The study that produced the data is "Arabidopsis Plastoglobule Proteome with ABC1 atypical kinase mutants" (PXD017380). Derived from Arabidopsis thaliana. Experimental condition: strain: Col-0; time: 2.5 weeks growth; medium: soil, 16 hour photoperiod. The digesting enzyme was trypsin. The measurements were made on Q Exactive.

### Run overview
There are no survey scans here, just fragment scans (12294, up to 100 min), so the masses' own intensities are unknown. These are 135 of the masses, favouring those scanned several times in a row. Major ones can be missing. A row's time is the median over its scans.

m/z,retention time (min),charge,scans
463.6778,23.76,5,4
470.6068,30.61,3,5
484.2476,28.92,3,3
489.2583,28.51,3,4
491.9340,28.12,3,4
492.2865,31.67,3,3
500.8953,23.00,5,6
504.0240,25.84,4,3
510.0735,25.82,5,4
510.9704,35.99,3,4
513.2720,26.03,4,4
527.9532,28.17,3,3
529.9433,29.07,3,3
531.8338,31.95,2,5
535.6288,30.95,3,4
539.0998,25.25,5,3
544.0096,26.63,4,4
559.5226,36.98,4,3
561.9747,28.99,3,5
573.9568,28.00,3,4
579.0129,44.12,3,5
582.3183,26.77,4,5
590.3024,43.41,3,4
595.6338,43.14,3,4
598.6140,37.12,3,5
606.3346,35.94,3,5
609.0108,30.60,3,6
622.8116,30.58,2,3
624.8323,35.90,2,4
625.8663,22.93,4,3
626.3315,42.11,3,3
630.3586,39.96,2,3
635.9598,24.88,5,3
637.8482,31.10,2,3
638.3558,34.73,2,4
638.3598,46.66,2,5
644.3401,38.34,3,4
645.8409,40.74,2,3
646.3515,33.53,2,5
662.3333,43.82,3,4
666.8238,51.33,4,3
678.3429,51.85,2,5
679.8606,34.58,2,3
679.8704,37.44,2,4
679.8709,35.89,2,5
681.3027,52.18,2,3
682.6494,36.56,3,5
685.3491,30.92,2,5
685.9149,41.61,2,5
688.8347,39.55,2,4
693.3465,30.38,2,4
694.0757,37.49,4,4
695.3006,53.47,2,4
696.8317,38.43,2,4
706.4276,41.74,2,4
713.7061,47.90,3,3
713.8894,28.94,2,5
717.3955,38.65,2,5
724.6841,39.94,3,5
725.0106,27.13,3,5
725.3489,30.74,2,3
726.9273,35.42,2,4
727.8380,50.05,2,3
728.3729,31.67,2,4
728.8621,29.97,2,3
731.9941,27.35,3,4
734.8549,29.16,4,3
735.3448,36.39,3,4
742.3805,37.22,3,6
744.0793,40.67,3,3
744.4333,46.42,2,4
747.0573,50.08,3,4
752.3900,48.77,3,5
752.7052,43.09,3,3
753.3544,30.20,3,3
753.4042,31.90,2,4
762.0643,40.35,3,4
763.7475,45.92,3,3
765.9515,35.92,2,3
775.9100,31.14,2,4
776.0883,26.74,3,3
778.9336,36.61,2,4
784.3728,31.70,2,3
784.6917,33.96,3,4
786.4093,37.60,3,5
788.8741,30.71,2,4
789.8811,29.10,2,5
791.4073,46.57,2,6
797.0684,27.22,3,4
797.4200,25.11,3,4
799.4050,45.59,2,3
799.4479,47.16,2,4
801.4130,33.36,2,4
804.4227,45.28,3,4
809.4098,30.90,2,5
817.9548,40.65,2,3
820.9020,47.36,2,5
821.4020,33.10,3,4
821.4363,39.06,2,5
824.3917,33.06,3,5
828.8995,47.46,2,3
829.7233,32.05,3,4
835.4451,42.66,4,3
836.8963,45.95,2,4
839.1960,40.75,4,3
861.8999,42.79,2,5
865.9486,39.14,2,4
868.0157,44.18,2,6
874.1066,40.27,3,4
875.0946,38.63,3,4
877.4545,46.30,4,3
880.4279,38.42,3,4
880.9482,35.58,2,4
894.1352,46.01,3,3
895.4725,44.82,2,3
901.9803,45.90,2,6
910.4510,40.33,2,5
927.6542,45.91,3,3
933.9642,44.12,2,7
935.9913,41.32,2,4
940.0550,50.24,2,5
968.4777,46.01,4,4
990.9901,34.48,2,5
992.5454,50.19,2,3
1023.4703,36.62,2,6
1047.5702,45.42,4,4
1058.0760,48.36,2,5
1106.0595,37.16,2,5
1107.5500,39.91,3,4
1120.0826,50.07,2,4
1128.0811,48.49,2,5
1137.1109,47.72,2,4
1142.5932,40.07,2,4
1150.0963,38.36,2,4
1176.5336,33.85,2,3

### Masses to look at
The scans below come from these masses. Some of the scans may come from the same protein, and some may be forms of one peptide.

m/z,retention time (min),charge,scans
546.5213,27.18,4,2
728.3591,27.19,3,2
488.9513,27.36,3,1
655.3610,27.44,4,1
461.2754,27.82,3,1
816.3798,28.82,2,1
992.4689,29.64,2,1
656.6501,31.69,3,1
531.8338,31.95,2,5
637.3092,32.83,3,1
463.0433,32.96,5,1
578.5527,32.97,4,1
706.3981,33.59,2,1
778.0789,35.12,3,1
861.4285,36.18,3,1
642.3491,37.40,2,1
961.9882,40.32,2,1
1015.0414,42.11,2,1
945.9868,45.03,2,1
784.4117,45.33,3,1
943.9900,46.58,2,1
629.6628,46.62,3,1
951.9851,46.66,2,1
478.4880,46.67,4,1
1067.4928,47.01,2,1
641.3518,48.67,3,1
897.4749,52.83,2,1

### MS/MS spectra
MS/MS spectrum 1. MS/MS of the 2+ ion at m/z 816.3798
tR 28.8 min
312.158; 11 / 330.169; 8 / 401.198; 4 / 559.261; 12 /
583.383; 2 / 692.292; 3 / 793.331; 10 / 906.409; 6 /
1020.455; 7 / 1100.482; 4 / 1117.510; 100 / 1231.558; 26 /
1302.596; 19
Top hit: DTIANPNLTNC[+57.0215]ENR 90%
Peak labels: b3-H2O at 312.158 | b3 at 330.169 | y9++ at 559.261 | y5 at 692.292 | y6 at 793.331 | y7 at 906.409 | y8 at 1020.455 | y9-NH3 at 1100.482 | y9 at 1117.510 | y10 at 1231.558 | y11 at 1302.596

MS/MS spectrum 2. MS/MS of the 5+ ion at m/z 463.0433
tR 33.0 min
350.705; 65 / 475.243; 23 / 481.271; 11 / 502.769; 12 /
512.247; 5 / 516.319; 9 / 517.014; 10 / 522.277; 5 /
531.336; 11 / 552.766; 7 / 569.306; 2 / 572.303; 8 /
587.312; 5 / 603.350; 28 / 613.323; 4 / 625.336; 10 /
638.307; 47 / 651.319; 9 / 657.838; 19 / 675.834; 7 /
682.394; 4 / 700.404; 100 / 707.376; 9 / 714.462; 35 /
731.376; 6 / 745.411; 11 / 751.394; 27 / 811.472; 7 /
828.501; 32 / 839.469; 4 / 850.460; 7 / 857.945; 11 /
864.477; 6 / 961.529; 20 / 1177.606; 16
Top hit: FVGHGVGPVFHSEPLIYHYR 90%
Peak labels: y3 at 475.243 | y7++ at 481.271 | y14+++ at 572.303 | y4 at 638.307 | y10++ at 657.838 | b13++ at 675.834 | y11++ at 731.376 | b8 at 751.394 | b9 at 850.460 | y14++ at 857.945 | y6 at 864.477 | y7 at 961.529 | y9 at 1177.606

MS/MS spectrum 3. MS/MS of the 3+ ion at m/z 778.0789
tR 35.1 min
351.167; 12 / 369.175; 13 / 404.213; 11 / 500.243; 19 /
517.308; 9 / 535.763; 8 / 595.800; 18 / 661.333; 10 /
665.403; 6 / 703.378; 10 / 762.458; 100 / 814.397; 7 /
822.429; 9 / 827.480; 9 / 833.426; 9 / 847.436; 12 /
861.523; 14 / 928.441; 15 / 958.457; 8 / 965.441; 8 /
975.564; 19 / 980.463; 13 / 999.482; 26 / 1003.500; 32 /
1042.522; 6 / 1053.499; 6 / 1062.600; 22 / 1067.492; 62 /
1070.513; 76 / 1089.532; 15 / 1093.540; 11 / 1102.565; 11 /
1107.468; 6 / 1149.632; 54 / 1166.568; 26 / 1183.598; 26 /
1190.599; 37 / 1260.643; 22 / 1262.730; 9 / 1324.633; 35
Top hit: KLAEQDENAAISSNVPYTIIR 99%
Peak labels: b9++ at 500.243 | b10++ at 535.763 | y5 at 665.403 | y6 at 762.458 | b7 at 814.397 | y7 at 861.523 | b8 at 928.441 | y8 at 975.564 | b9 at 999.482 | a10 at 1042.522 | b10-NH3 at 1053.499 | y9 at 1062.600 | b10 at 1070.513 | y20++ at 1102.565 | y10 at 1149.632 | b11-NH3 at 1166.568 | b11 at 1183.598 | y11 at 1262.730

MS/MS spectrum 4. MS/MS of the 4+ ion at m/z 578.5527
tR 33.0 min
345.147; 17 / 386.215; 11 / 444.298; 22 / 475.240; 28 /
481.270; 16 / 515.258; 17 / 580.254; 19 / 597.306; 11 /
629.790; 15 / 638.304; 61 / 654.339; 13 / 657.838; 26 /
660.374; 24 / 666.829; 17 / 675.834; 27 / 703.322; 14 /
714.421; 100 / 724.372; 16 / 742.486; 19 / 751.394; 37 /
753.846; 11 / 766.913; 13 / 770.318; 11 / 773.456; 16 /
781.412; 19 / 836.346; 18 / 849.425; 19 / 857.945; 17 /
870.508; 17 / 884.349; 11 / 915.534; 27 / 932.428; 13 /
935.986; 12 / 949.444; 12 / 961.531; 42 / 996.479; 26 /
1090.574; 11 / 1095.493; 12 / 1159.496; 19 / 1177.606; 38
Same neutral mass as scan 2, in a different charge state and at about the same time. Shared peaks include that scan's b13++, y3, y4, y7, y7++, y9, y10++ and y14++.
Top hit: FVGHGVGPVFHSEPLIYHYR 99%
Peak labels: y3 at 475.240 | y7++ at 481.270 | y4 at 638.304 | b7 at 654.339 | y10++ at 657.838 | b13-H2O++ at 666.829 | b13++ at 675.834 | b14++ at 724.372 | b8 at 751.394 | y14-NH3++ at 849.425 | y14++ at 857.945 | y16++ at 935.986 | y7 at 961.531 | y8 at 1090.574 | y9 at 1177.606

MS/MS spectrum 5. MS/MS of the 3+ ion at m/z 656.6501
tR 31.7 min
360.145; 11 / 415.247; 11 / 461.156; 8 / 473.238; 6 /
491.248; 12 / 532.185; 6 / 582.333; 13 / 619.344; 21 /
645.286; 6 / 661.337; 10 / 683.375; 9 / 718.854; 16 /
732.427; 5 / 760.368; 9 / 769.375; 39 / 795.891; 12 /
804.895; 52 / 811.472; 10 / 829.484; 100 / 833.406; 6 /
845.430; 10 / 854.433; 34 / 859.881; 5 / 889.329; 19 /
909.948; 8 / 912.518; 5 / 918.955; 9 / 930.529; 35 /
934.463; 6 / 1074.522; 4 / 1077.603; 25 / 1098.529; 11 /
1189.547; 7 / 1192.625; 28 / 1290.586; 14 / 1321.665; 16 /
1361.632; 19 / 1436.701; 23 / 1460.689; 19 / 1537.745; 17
Top hit: MEVATDEDFTPIKQDTK 99%
Peak labels: y7++ at 415.247 | TDED internal at 461.156 | y4-H2O at 473.238 | y4 at 491.248 | y5 at 619.344 | y11++ at 661.337 | PIKQDT internal at 683.375 | y12++ at 718.854 | y6 at 732.427 | y13-H2O++ at 760.368 | y13++ at 769.375 | y14-H2O++ at 795.891 | y14++ at 804.895 | y7-H2O at 811.472 | y7 at 829.484 | y15-H2O++ at 845.430 | y15++ at 854.433 | y16-H2O++ at 909.948 | y8-H2O at 912.518 | y16++ at 918.955 | y8 at 930.529 | y9 at 1077.603 | y10 at 1192.625 | y11 at 1321.665 | y12 at 1436.701 | y13 at 1537.745

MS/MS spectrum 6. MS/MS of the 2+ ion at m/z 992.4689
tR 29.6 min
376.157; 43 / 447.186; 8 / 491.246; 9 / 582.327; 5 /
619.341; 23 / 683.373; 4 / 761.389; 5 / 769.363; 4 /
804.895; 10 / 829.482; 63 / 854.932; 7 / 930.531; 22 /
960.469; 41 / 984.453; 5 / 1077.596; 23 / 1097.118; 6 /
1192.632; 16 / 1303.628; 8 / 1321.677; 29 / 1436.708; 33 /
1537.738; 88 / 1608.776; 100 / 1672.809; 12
Against scan 5, this peptide measures about 15.99 Da heavier. Shared peaks include scan 5's y8, y9, y10, y11, y12, y13, y13++ and y14++.
Top hit: M[+15.9949]EVATDEDFTPIKQDTK 99%
Peak labels: b3 at 376.157 | b4 at 447.186 | y4 at 491.246 | PIKQD internal at 582.327 | y5 at 619.341 | PIKQDT internal at 683.373 | y13++ at 769.363 | y14++ at 804.895 | y7 at 829.482 | y8 at 930.531 | p-CH4SO++ at 960.469 | y9 at 1077.596 | y10 at 1192.632 | y11 at 1321.677 | y12 at 1436.708 | y13 at 1537.738 | y14 at 1608.776

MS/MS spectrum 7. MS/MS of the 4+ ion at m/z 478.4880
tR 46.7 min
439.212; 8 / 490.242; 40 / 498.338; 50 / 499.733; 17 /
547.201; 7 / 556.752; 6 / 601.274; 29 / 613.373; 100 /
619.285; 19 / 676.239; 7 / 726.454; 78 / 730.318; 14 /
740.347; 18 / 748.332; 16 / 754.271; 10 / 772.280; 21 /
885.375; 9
Top hit: ATAAVGSLQNLIEEWER + an aluminium ion in place of three protons (+23.958 Da) (site open) 40%
Peak labels: y3 at 490.242 | y7++ at 499.733 | y8++ at 556.752 | y4-H2O at 601.274 | y4 at 619.285 | y12-H2O++ at 740.347 | y5-H2O at 754.271 | y5 at 772.280 | y6 at 885.375

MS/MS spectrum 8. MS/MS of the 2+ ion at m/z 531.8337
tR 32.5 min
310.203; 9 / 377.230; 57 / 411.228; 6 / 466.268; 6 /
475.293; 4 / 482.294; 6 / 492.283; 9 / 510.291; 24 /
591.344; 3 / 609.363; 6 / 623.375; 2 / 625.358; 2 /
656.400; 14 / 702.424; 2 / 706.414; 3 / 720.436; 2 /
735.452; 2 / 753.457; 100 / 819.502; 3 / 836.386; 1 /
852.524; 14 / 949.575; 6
Top hit: LPVPP[+15.9949]VTVPK 70%
Peak labels: y7++ at 377.230 | PP[+15.9949]VT internal at 411.228 | y9++ at 475.293 | y6 at 656.400 | b7-H2O at 702.424 | b7 at 720.436 | y7-H2O at 735.452 | y7 at 753.457 | b8 at 819.502 | y8 at 852.524 | y9 at 949.575

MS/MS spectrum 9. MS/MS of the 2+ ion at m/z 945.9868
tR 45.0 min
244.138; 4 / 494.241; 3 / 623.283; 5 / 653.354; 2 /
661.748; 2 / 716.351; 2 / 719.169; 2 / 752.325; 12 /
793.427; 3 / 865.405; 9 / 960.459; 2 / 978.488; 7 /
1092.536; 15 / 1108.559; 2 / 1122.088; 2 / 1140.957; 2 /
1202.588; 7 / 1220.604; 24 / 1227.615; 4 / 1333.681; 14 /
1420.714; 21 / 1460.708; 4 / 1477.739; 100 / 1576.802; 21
Top hit: ATAAVGSLQNLIEEW[+3.9949]ER 85%
Peak labels: y3 at 494.241 | y4 at 623.283 | y5 at 752.325 | y6 at 865.405 | y7 at 978.488 | y8 at 1092.536 | y9-H2O at 1202.588 | y9 at 1220.604 | y10 at 1333.681 | y11 at 1420.714 | y12-NH3 at 1460.708 | y12 at 1477.739 | y13 at 1576.802

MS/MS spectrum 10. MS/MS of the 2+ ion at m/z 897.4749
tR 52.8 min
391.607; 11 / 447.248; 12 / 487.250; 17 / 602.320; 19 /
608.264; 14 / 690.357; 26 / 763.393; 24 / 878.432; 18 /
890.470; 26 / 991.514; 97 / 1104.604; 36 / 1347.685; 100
Top hit: ISFVDQILDYIEGGPK 90%
Peak labels: y5 at 487.250 | b6 at 690.357 | y7 at 763.393 | y8 at 878.432 | y9 at 991.514 | y10 at 1104.604 | y12 at 1347.685

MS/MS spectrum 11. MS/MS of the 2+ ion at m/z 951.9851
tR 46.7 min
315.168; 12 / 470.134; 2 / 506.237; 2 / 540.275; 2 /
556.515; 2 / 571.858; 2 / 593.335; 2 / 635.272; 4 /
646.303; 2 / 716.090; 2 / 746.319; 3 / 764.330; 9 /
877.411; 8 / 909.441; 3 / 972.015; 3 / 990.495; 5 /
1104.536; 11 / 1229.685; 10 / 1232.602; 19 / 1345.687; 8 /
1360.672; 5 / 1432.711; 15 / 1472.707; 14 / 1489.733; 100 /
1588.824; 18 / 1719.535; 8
Relative to scan 9, this peptide measures about 12.00 Da heavier. Shifted by that mass: that scan's y3 to 506.237, y4 to 635.272, y5 to 764.330, y6 to 877.411, y7 to 990.495.
Top hit: ATAAVGSLQNLIEEW[+15.9949]ER 70%
Peak labels: b4 at 315.168 | y3 at 506.237 | b7-H2O at 540.275 | y4 at 635.272 | y5-H2O at 746.319 | y5 at 764.330 | y6 at 877.411 | y7 at 990.495 | y8 at 1104.536 | y9 at 1232.602 | y10 at 1345.687 | y11 at 1432.711 | y12-NH3 at 1472.707 | y12 at 1489.733 | y13 at 1588.824

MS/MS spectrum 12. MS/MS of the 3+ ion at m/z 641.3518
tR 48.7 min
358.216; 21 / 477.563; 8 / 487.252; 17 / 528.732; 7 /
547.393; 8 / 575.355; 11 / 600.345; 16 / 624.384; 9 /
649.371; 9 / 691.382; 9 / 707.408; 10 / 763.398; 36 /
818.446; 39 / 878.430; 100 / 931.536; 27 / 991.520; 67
Compared with scan 10, the neutral mass is about 128.10 Da heavier. Shared peaks include that scan's y5, y7, y8 and y9. Shifted by that mass: that scan's b6 to 818.446 (b7 here).
Top hit: KISFVDQILDYIEGGPK 90%
Peak labels: y4 at 358.216 | y5 at 487.252 | b5 at 575.355 | y6 at 600.345 | y7 at 763.398 | b7 at 818.446 | y8 at 878.430 | b8 at 931.536 | y9 at 991.520

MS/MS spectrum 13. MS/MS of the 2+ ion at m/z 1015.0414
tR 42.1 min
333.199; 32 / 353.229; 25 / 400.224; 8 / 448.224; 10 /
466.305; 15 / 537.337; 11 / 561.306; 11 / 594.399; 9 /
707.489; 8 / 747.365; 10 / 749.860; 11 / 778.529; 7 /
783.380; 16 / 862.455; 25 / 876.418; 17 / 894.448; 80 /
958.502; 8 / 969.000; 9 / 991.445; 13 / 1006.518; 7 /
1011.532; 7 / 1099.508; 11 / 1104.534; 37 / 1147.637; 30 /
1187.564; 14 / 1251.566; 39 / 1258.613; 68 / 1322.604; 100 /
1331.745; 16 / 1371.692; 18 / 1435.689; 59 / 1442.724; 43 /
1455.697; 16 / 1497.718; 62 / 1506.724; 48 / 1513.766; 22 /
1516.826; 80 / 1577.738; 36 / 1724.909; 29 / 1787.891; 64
Top hit: IKPLAALAM[+15.9949]IDEGELDWK 99%
Peak labels: y2 at 333.199 | y3 at 448.224 | PLAAL internal at 466.305 | y4 at 561.306 | b6 at 594.399 | b7 at 707.489 | y6 at 747.365 | b8 at 778.529 | y16-CH4SO++ at 862.455 | y7 at 876.418 | y16++ at 894.448 | y17++ at 958.502 | y8 at 991.445 | p-NH3++ at 1006.518 | y9 at 1104.534 | y10-CH4SO at 1187.564 | y10 at 1251.566 | y11-CH4SO at 1258.613 | y11 at 1322.604 | y12-CH4SO at 1371.692 | y12 at 1435.689 | y13-CH4SO at 1442.724 | y13 at 1506.724 | y14-CH4SO at 1513.766 | y14 at 1577.738 | y16 at 1787.891
Probably co-isolated: SAQLIGQAIANNQAFLTLR [z=2] - b4 at 400.224 | y10 at 1147.637 | y12 at 1331.745 | y14 at 1516.826

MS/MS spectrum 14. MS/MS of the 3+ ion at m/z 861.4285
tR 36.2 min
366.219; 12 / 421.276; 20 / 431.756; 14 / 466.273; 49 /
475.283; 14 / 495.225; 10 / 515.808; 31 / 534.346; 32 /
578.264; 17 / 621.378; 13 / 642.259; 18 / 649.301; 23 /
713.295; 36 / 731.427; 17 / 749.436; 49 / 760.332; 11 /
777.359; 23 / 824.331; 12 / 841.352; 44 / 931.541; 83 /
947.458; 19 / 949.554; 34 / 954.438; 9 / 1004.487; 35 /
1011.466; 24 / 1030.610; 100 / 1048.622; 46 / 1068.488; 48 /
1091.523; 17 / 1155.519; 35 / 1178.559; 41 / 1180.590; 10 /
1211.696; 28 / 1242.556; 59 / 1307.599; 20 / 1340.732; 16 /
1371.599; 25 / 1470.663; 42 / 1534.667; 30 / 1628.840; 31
Top hit: HAVLLSQLSVYESSGGIQAM[+15.9949]M[+15.9949]NSK 99%
Peak labels: b7-H2O++ at 366.219 | b9-H2O++ at 466.273 | b9++ at 475.283 | y4 at 495.225 | b10-H2O++ at 515.808 | b5 at 534.346 | y11++ at 578.264 | b6 at 621.378 | y5 at 642.259 | y6-CH4SO at 649.301 | y6 at 713.295 | b7-H2O at 731.427 | b7 at 749.436 | y7-CH4SO at 777.359 | y7-NH3 at 824.331 | y7 at 841.352 | b9-H2O at 931.541 | b9 at 949.554 | y8 at 954.438 | y10-CH4SO at 1004.487 | y9 at 1011.466 | b10-H2O at 1030.610 | b10 at 1048.622 | y10 at 1068.488 | y11-CH4SO at 1091.523 | y11 at 1155.519 | y12-CH4SO at 1178.559 | b11 at 1211.696 | y12 at 1242.556 | y13-CH4SO at 1307.599 | b12 at 1340.732 | y13 at 1371.599 | y14-CH4SO at 1470.663 | y14 at 1534.667 | b16 at 1628.840

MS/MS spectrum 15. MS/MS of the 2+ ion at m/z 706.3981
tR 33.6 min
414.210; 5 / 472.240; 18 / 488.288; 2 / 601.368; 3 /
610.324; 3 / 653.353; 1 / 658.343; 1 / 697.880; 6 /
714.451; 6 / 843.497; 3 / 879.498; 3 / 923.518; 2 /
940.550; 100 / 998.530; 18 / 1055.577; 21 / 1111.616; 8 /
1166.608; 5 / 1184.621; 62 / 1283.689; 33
Top hit: KVEDPELLEAIR 99%
Peak labels: b4 at 472.240 | y4 at 488.288 | y5 at 601.368 | PELLEA internal at 653.353 | p-NH3++ at 697.880 | y6 at 714.451 | y7 at 843.497 | y8-NH3 at 923.518 | y8 at 940.550 | y9 at 1055.577 | y10-H2O at 1166.608 | y10 at 1184.621 | y11 at 1283.689

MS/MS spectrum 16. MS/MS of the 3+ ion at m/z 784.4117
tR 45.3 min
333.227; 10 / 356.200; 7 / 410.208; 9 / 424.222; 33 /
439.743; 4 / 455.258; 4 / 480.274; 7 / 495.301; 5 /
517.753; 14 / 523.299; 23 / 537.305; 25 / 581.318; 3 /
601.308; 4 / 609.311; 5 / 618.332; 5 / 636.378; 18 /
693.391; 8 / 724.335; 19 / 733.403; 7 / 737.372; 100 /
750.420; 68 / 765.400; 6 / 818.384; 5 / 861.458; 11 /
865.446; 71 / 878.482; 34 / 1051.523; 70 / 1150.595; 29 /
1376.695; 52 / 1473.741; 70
Top hit: IFYVLNQPPEVWDGGVGFVSK 99%
Peak labels: FYV internal at 410.208 | b3 at 424.222 | y4 at 480.274 | a4 at 495.301 | y10-NH3++ at 517.753 | b4 at 523.299 | y5 at 537.305 | b5 at 636.378 | y7 at 693.391 | PPEVWD internal at 724.335 | b6-NH3 at 733.403 | y14++ at 737.372 | b6 at 750.420 | b7-NH3 at 861.458 | y9 at 865.446 | b7 at 878.482 | y10 at 1051.523 | y11 at 1150.595 | y13 at 1376.695 | y14 at 1473.741

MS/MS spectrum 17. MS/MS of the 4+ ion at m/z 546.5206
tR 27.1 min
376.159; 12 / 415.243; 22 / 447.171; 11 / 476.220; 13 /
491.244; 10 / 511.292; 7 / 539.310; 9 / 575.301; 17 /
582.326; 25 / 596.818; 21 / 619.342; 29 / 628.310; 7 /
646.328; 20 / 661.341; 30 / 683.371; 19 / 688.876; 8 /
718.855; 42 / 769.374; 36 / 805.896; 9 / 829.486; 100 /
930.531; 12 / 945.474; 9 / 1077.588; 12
Compared with scan 6, the neutral mass is about 199.13 Da heavier. Recurring here: scan 6's y4, y5, y7, y8, y9 and y13++. Moved by the same mass: scan 6's b4 to 646.328 (b6 here).
Top hit: AKM[+15.9949]EVATDEDFTPIKQDTK 99%
Peak labels: M[+15.9949]EV internal at 376.159 | y7++ at 415.243 | b4 at 476.220 | y4 at 491.244 | b5-CH4SO at 511.292 | y9++ at 539.310 | b6-CH4SO at 582.326 | y10++ at 596.818 | y5 at 619.342 | b6-H2O at 628.310 | b6 at 646.328 | y11++ at 661.341 | y12++ at 718.855 | y13++ at 769.374 | y7 at 829.486 | y8 at 930.531 | y9 at 1077.588

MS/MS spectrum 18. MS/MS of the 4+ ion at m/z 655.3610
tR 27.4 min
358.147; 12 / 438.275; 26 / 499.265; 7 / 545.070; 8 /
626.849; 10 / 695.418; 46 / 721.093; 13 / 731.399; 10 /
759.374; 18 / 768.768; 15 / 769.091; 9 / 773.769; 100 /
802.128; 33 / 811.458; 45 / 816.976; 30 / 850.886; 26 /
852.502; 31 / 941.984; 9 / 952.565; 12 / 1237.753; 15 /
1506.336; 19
Top hit: GEIC[+57.0215]NVNKAGSVGIVVRDPSKPPPK 90%
Peak labels: y4 at 438.275 | y13++ at 695.418 | y22+++ at 773.769 | y23+++ at 811.458 | y16++ at 816.976 | y17++ at 852.502

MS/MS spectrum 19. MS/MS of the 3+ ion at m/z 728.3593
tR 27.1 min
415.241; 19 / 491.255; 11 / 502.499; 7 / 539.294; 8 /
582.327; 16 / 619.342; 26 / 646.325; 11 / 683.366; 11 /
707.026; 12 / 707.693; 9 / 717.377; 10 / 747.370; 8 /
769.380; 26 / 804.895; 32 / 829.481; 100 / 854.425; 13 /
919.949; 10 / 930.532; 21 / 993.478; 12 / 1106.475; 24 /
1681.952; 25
Same neutral mass as scan 17, in a different charge state and at about the same time. Shared peaks include that scan's b6, y4, y5, y7, y7++, y8 and y13++.
Top hit: AKM[+15.9949]EVATDEDFTPIKQDTK 99%
Peak labels: y7++ at 415.241 | y4 at 491.255 | y9++ at 539.294 | b6-CH4SO at 582.327 | y5 at 619.342 | b6 at 646.325 | p-CH4SO+++ at 707.026 | b7 at 747.370 | y13++ at 769.380 | y14++ at 804.895 | y7 at 829.481 | y15++ at 854.425 | y8 at 930.532 | b10 at 1106.475

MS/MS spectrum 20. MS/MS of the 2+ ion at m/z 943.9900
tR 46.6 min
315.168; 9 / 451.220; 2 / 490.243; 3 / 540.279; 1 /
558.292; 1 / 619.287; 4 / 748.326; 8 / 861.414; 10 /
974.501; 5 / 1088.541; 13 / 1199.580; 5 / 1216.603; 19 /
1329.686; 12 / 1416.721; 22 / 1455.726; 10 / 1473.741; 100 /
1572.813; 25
Relative to scan 9, this peptide measures about 3.99 Da lighter. Shifted by that mass: scan 9's y3 to 490.243, y4 to 619.287, y5 to 748.326, y6 to 861.414, y7 to 974.501.
Top hit: ATAAVGSLQNLIEEWER 99%
Peak labels: b4 at 315.168 | y3 at 490.243 | b7-H2O at 540.279 | b7 at 558.292 | y4 at 619.287 | y5 at 748.326 | y6 at 861.414 | y7 at 974.501 | y8 at 1088.541 | y9-NH3 at 1199.580 | y9 at 1216.603 | y10 at 1329.686 | y11 at 1416.721 | y12-H2O at 1455.726 | y12 at 1473.741 | y13 at 1572.813

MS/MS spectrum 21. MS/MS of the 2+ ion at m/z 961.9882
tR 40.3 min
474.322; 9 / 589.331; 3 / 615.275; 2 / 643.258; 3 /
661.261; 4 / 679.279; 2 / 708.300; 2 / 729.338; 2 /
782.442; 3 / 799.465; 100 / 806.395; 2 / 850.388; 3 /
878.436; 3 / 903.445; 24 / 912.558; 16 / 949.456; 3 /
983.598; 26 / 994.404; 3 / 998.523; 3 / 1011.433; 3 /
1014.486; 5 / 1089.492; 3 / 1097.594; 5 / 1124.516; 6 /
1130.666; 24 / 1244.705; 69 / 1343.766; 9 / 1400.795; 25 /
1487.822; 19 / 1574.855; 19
Top hit: GSGM[+15.9949]SSGVNFAIPIDTVVR 99%
Peak labels: y5 at 589.331 | b8-CH4SO at 615.275 | b8-H2O at 661.261 | b8 at 679.279 | y7-NH3 at 782.442 | y7 at 799.465 | y8 at 912.558 | y9 at 983.598 | b11-NH3 at 994.404 | b11 at 1011.433 | b12 at 1124.516 | y10 at 1130.666 | y11 at 1244.705 | y12 at 1343.766 | y13 at 1400.795 | y14 at 1487.822 | y15 at 1574.855

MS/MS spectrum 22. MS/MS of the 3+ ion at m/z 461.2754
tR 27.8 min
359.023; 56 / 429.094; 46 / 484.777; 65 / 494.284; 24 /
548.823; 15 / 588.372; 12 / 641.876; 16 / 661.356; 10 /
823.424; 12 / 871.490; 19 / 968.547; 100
Top hit: VSVKPPLNVATEK 90%
Peak labels: y9++ at 484.777 | y10++ at 548.823 | y12++ at 641.876 | y6 at 661.356 | y8 at 871.490 | y9 at 968.547

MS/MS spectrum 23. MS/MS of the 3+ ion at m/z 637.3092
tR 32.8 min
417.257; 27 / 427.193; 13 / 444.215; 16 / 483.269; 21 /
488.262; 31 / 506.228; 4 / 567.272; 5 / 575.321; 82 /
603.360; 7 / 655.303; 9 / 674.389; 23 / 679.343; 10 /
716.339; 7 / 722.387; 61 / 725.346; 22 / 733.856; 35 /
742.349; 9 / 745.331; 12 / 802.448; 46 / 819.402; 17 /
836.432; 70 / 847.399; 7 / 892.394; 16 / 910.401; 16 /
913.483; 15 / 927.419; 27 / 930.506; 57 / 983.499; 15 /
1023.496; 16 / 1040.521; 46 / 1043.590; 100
Top hit: LENSPGGSQGFNFSAGAAAK 90%
Peak labels: PGGSQ internal at 427.193 | b4 at 444.215 | y7 at 575.321 | b7 at 655.303 | y8 at 722.387 | y16-NH3++ at 725.346 | y16++ at 733.856 | b8 at 742.349 | y9-NH3 at 819.402 | y9 at 836.432 | b10-NH3 at 910.401 | b10 at 927.419 | y10 at 983.499 | y11-NH3 at 1023.496 | y11 at 1040.521
Probably co-isolated: TQLQQADSLLR [z=2] - y6 at 674.389 | y7 at 802.448 | y8 at 930.506 | y9 at 1043.590

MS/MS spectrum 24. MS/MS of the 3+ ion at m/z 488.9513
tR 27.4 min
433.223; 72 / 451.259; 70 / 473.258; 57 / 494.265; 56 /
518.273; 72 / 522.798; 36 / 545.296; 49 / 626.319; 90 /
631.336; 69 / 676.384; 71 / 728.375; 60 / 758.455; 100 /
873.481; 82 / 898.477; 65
Top hit: LGHIVTNYHVIAK 90%
Peak labels: y8++ at 473.258 | b9++ at 518.273 | y9++ at 522.798 | y12++ at 676.384 | b8 at 898.477

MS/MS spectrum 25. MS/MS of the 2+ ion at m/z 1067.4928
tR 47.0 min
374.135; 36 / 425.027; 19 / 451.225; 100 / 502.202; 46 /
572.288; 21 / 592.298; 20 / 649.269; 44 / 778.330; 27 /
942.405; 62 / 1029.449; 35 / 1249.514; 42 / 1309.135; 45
Top hit: AMAANLEALGYSPEM[+15.9949]QFQF 60%
Peak labels: b6 at 572.288 | PEM[+15.9949]QF internal at 649.269 | y7 at 942.405 | y8 at 1029.449 | y10 at 1249.514

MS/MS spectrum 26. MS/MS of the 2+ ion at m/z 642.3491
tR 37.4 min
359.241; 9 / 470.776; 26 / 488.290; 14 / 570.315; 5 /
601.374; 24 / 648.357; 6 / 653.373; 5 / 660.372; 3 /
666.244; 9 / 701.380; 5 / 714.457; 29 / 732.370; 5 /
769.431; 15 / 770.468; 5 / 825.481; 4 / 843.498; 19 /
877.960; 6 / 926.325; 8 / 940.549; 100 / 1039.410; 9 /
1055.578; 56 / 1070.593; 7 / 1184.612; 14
Relative to scan 15, the neutral mass is about 128.10 Da lighter. Shared peaks include scan 15's y4, y5, y6, y7, y8, y9 and y10.
Top hit: VEDPELLEAIR 99%
Peak labels: y3 at 359.241 | y8++ at 470.776 | y4 at 488.290 | y5 at 601.374 | y6 at 714.457 | y7-H2O at 825.481 | y7 at 843.498 | y8 at 940.549 | y9 at 1055.578 | y10 at 1184.612

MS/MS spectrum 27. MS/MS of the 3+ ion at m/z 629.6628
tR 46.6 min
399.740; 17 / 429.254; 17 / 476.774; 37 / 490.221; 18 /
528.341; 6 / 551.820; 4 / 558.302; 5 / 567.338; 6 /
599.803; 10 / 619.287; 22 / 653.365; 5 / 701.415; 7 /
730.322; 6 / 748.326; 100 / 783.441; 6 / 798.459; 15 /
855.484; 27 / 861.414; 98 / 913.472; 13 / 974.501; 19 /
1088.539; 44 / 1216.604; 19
Same neutral mass as scan 20, in a different charge state and at about the same time. Shared peaks include that scan's y4, y5, y6, y7, y8 and y9.
Top hit: ATAAVGSLQNLIEEWER 90%
Peak labels: y9-H2O++ at 599.803 | y4 at 619.287 | b8-H2O at 653.365 | y5-H2O at 730.322 | y5 at 748.326 | y6 at 861.414 | b10 at 913.472 | y7 at 974.501 | y8 at 1088.539 | y9 at 1216.604

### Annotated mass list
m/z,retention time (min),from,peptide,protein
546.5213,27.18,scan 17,AKM[+15.9949]EVATDEDFTPIKQDTK,PPA6
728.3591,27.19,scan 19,AKM[+15.9949]EVATDEDFTPIKQDTK,PPA6
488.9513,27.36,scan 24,LGHIVTNYHVIAK,DEGP5
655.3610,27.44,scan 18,GEIC[+57.0215]NVNKAGSVGIVVRDPSKPPPK,CYP26-2
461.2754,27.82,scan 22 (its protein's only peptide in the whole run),VSVKPPLNVATEK,OSB3 (rests on one peptide)
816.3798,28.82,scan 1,DTIANPNLTNC[+57.0215]ENR,CYP26-2
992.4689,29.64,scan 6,M[+15.9949]EVATDEDFTPIKQDTK,PPA6
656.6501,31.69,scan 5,MEVATDEDFTPIKQDTK,PPA6
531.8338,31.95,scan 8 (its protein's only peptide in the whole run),LPVPP[+15.9949]VTVPK (uncertain),"Bifunctional inhibitor/plant lipid transfer protein/seed storage helical domain-containing protein (A0A654ESF6), if the peptide is right (rests on one peptide)"
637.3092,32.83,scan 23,LENSPGGSQGFNFSAGAAAK,NAD(P)-binding domain-containing protein (A0A5S9WTS3)
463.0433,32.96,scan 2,FVGHGVGPVFHSEPLIYHYR,Methionine aminopeptidase (A0A7G2DUE0)
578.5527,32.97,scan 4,FVGHGVGPVFHSEPLIYHYR,Methionine aminopeptidase (A0A7G2DUE0)
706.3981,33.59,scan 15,KVEDPELLEAIR,ACR11
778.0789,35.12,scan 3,KLAEQDENAAISSNVPYTIIR,NAD(P)-binding domain-containing protein (A0A5S9WTS3)
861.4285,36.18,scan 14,HAVLLSQLSVYESSGGIQAM[+15.9949]M[+15.9949]NSK,NAD(P)-binding domain-containing protein (A0A5S9WTS3)
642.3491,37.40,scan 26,VEDPELLEAIR,ACR11
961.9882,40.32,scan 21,GSGM[+15.9949]SSGVNFAIPIDTVVR,DEGP5
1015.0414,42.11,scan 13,IKPLAALAM[+15.9949]IDEGELDWK,PPA6
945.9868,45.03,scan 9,ATAAVGSLQNLIEEW[+3.9949]ER,CYP26-2
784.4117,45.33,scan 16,IFYVLNQPPEVWDGGVGFVSK,CBR1
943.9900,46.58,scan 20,ATAAVGSLQNLIEEWER,CYP26-2
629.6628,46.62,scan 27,ATAAVGSLQNLIEEWER,CYP26-2
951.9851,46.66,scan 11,ATAAVGSLQNLIEEW[+15.9949]ER (uncertain),"CYP26-2, if the peptide is right"
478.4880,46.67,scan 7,"ATAAVGSLQNLIEEWER plus an aluminium ion in place of three protons (+23.958 Da), site not determined (only a guess)","CYP26-2, if the peptide is right"
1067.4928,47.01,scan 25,AMAANLEALGYSPEM[+15.9949]QFQF (uncertain),"CBR1, if the peptide is right"
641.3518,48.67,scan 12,KISFVDQILDYIEGGPK,NAD(P)-binding domain-containing protein (A0A5S9WTS3)
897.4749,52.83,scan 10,ISFVDQILDYIEGGPK,NAD(P)-binding domain-containing protein (A0A5S9WTS3)

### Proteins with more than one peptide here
- Scans 1, 9, 18, 20 and 27: 3 peptides of Peptidyl-prolyl cis-trans isomerase CYP26-2, chloroplastic (CYP26-2, F4HTT6). These scans cover residues 75-88, 164-180 and 184-208 of its 317 residues. Scans 7 and 11 may belong here too.
- Scans 3, 10, 12, 14 and 23: 5 peptides of NAD(P)-binding domain-containing protein (C24_LOCUS6187, A0A5S9WTS3). These scans cover residues 86-102, 225-248, 251-271 and 275-294 of its 347 residues.
- Scans 5, 6, 13, 17 and 19: 3 peptides of Soluble inorganic pyrophosphatase 6, chloroplastic (PPA6, Q9LXC9). These scans cover residues 117-135 and 195-212 of its 300 residues.
- Scans 15 and 26: 2 peptides of ACT domain-containing protein ACR11 (ACR11, Q9FZ47). These scans cover residues 150-161 of its 290 residues.
- Scans 21 and 24: 2 peptides of Protease Do-like 5, chloroplastic (DEGP5, Q9SEL7). These scans cover residues 139-151 and 289-307 of its 323 residues.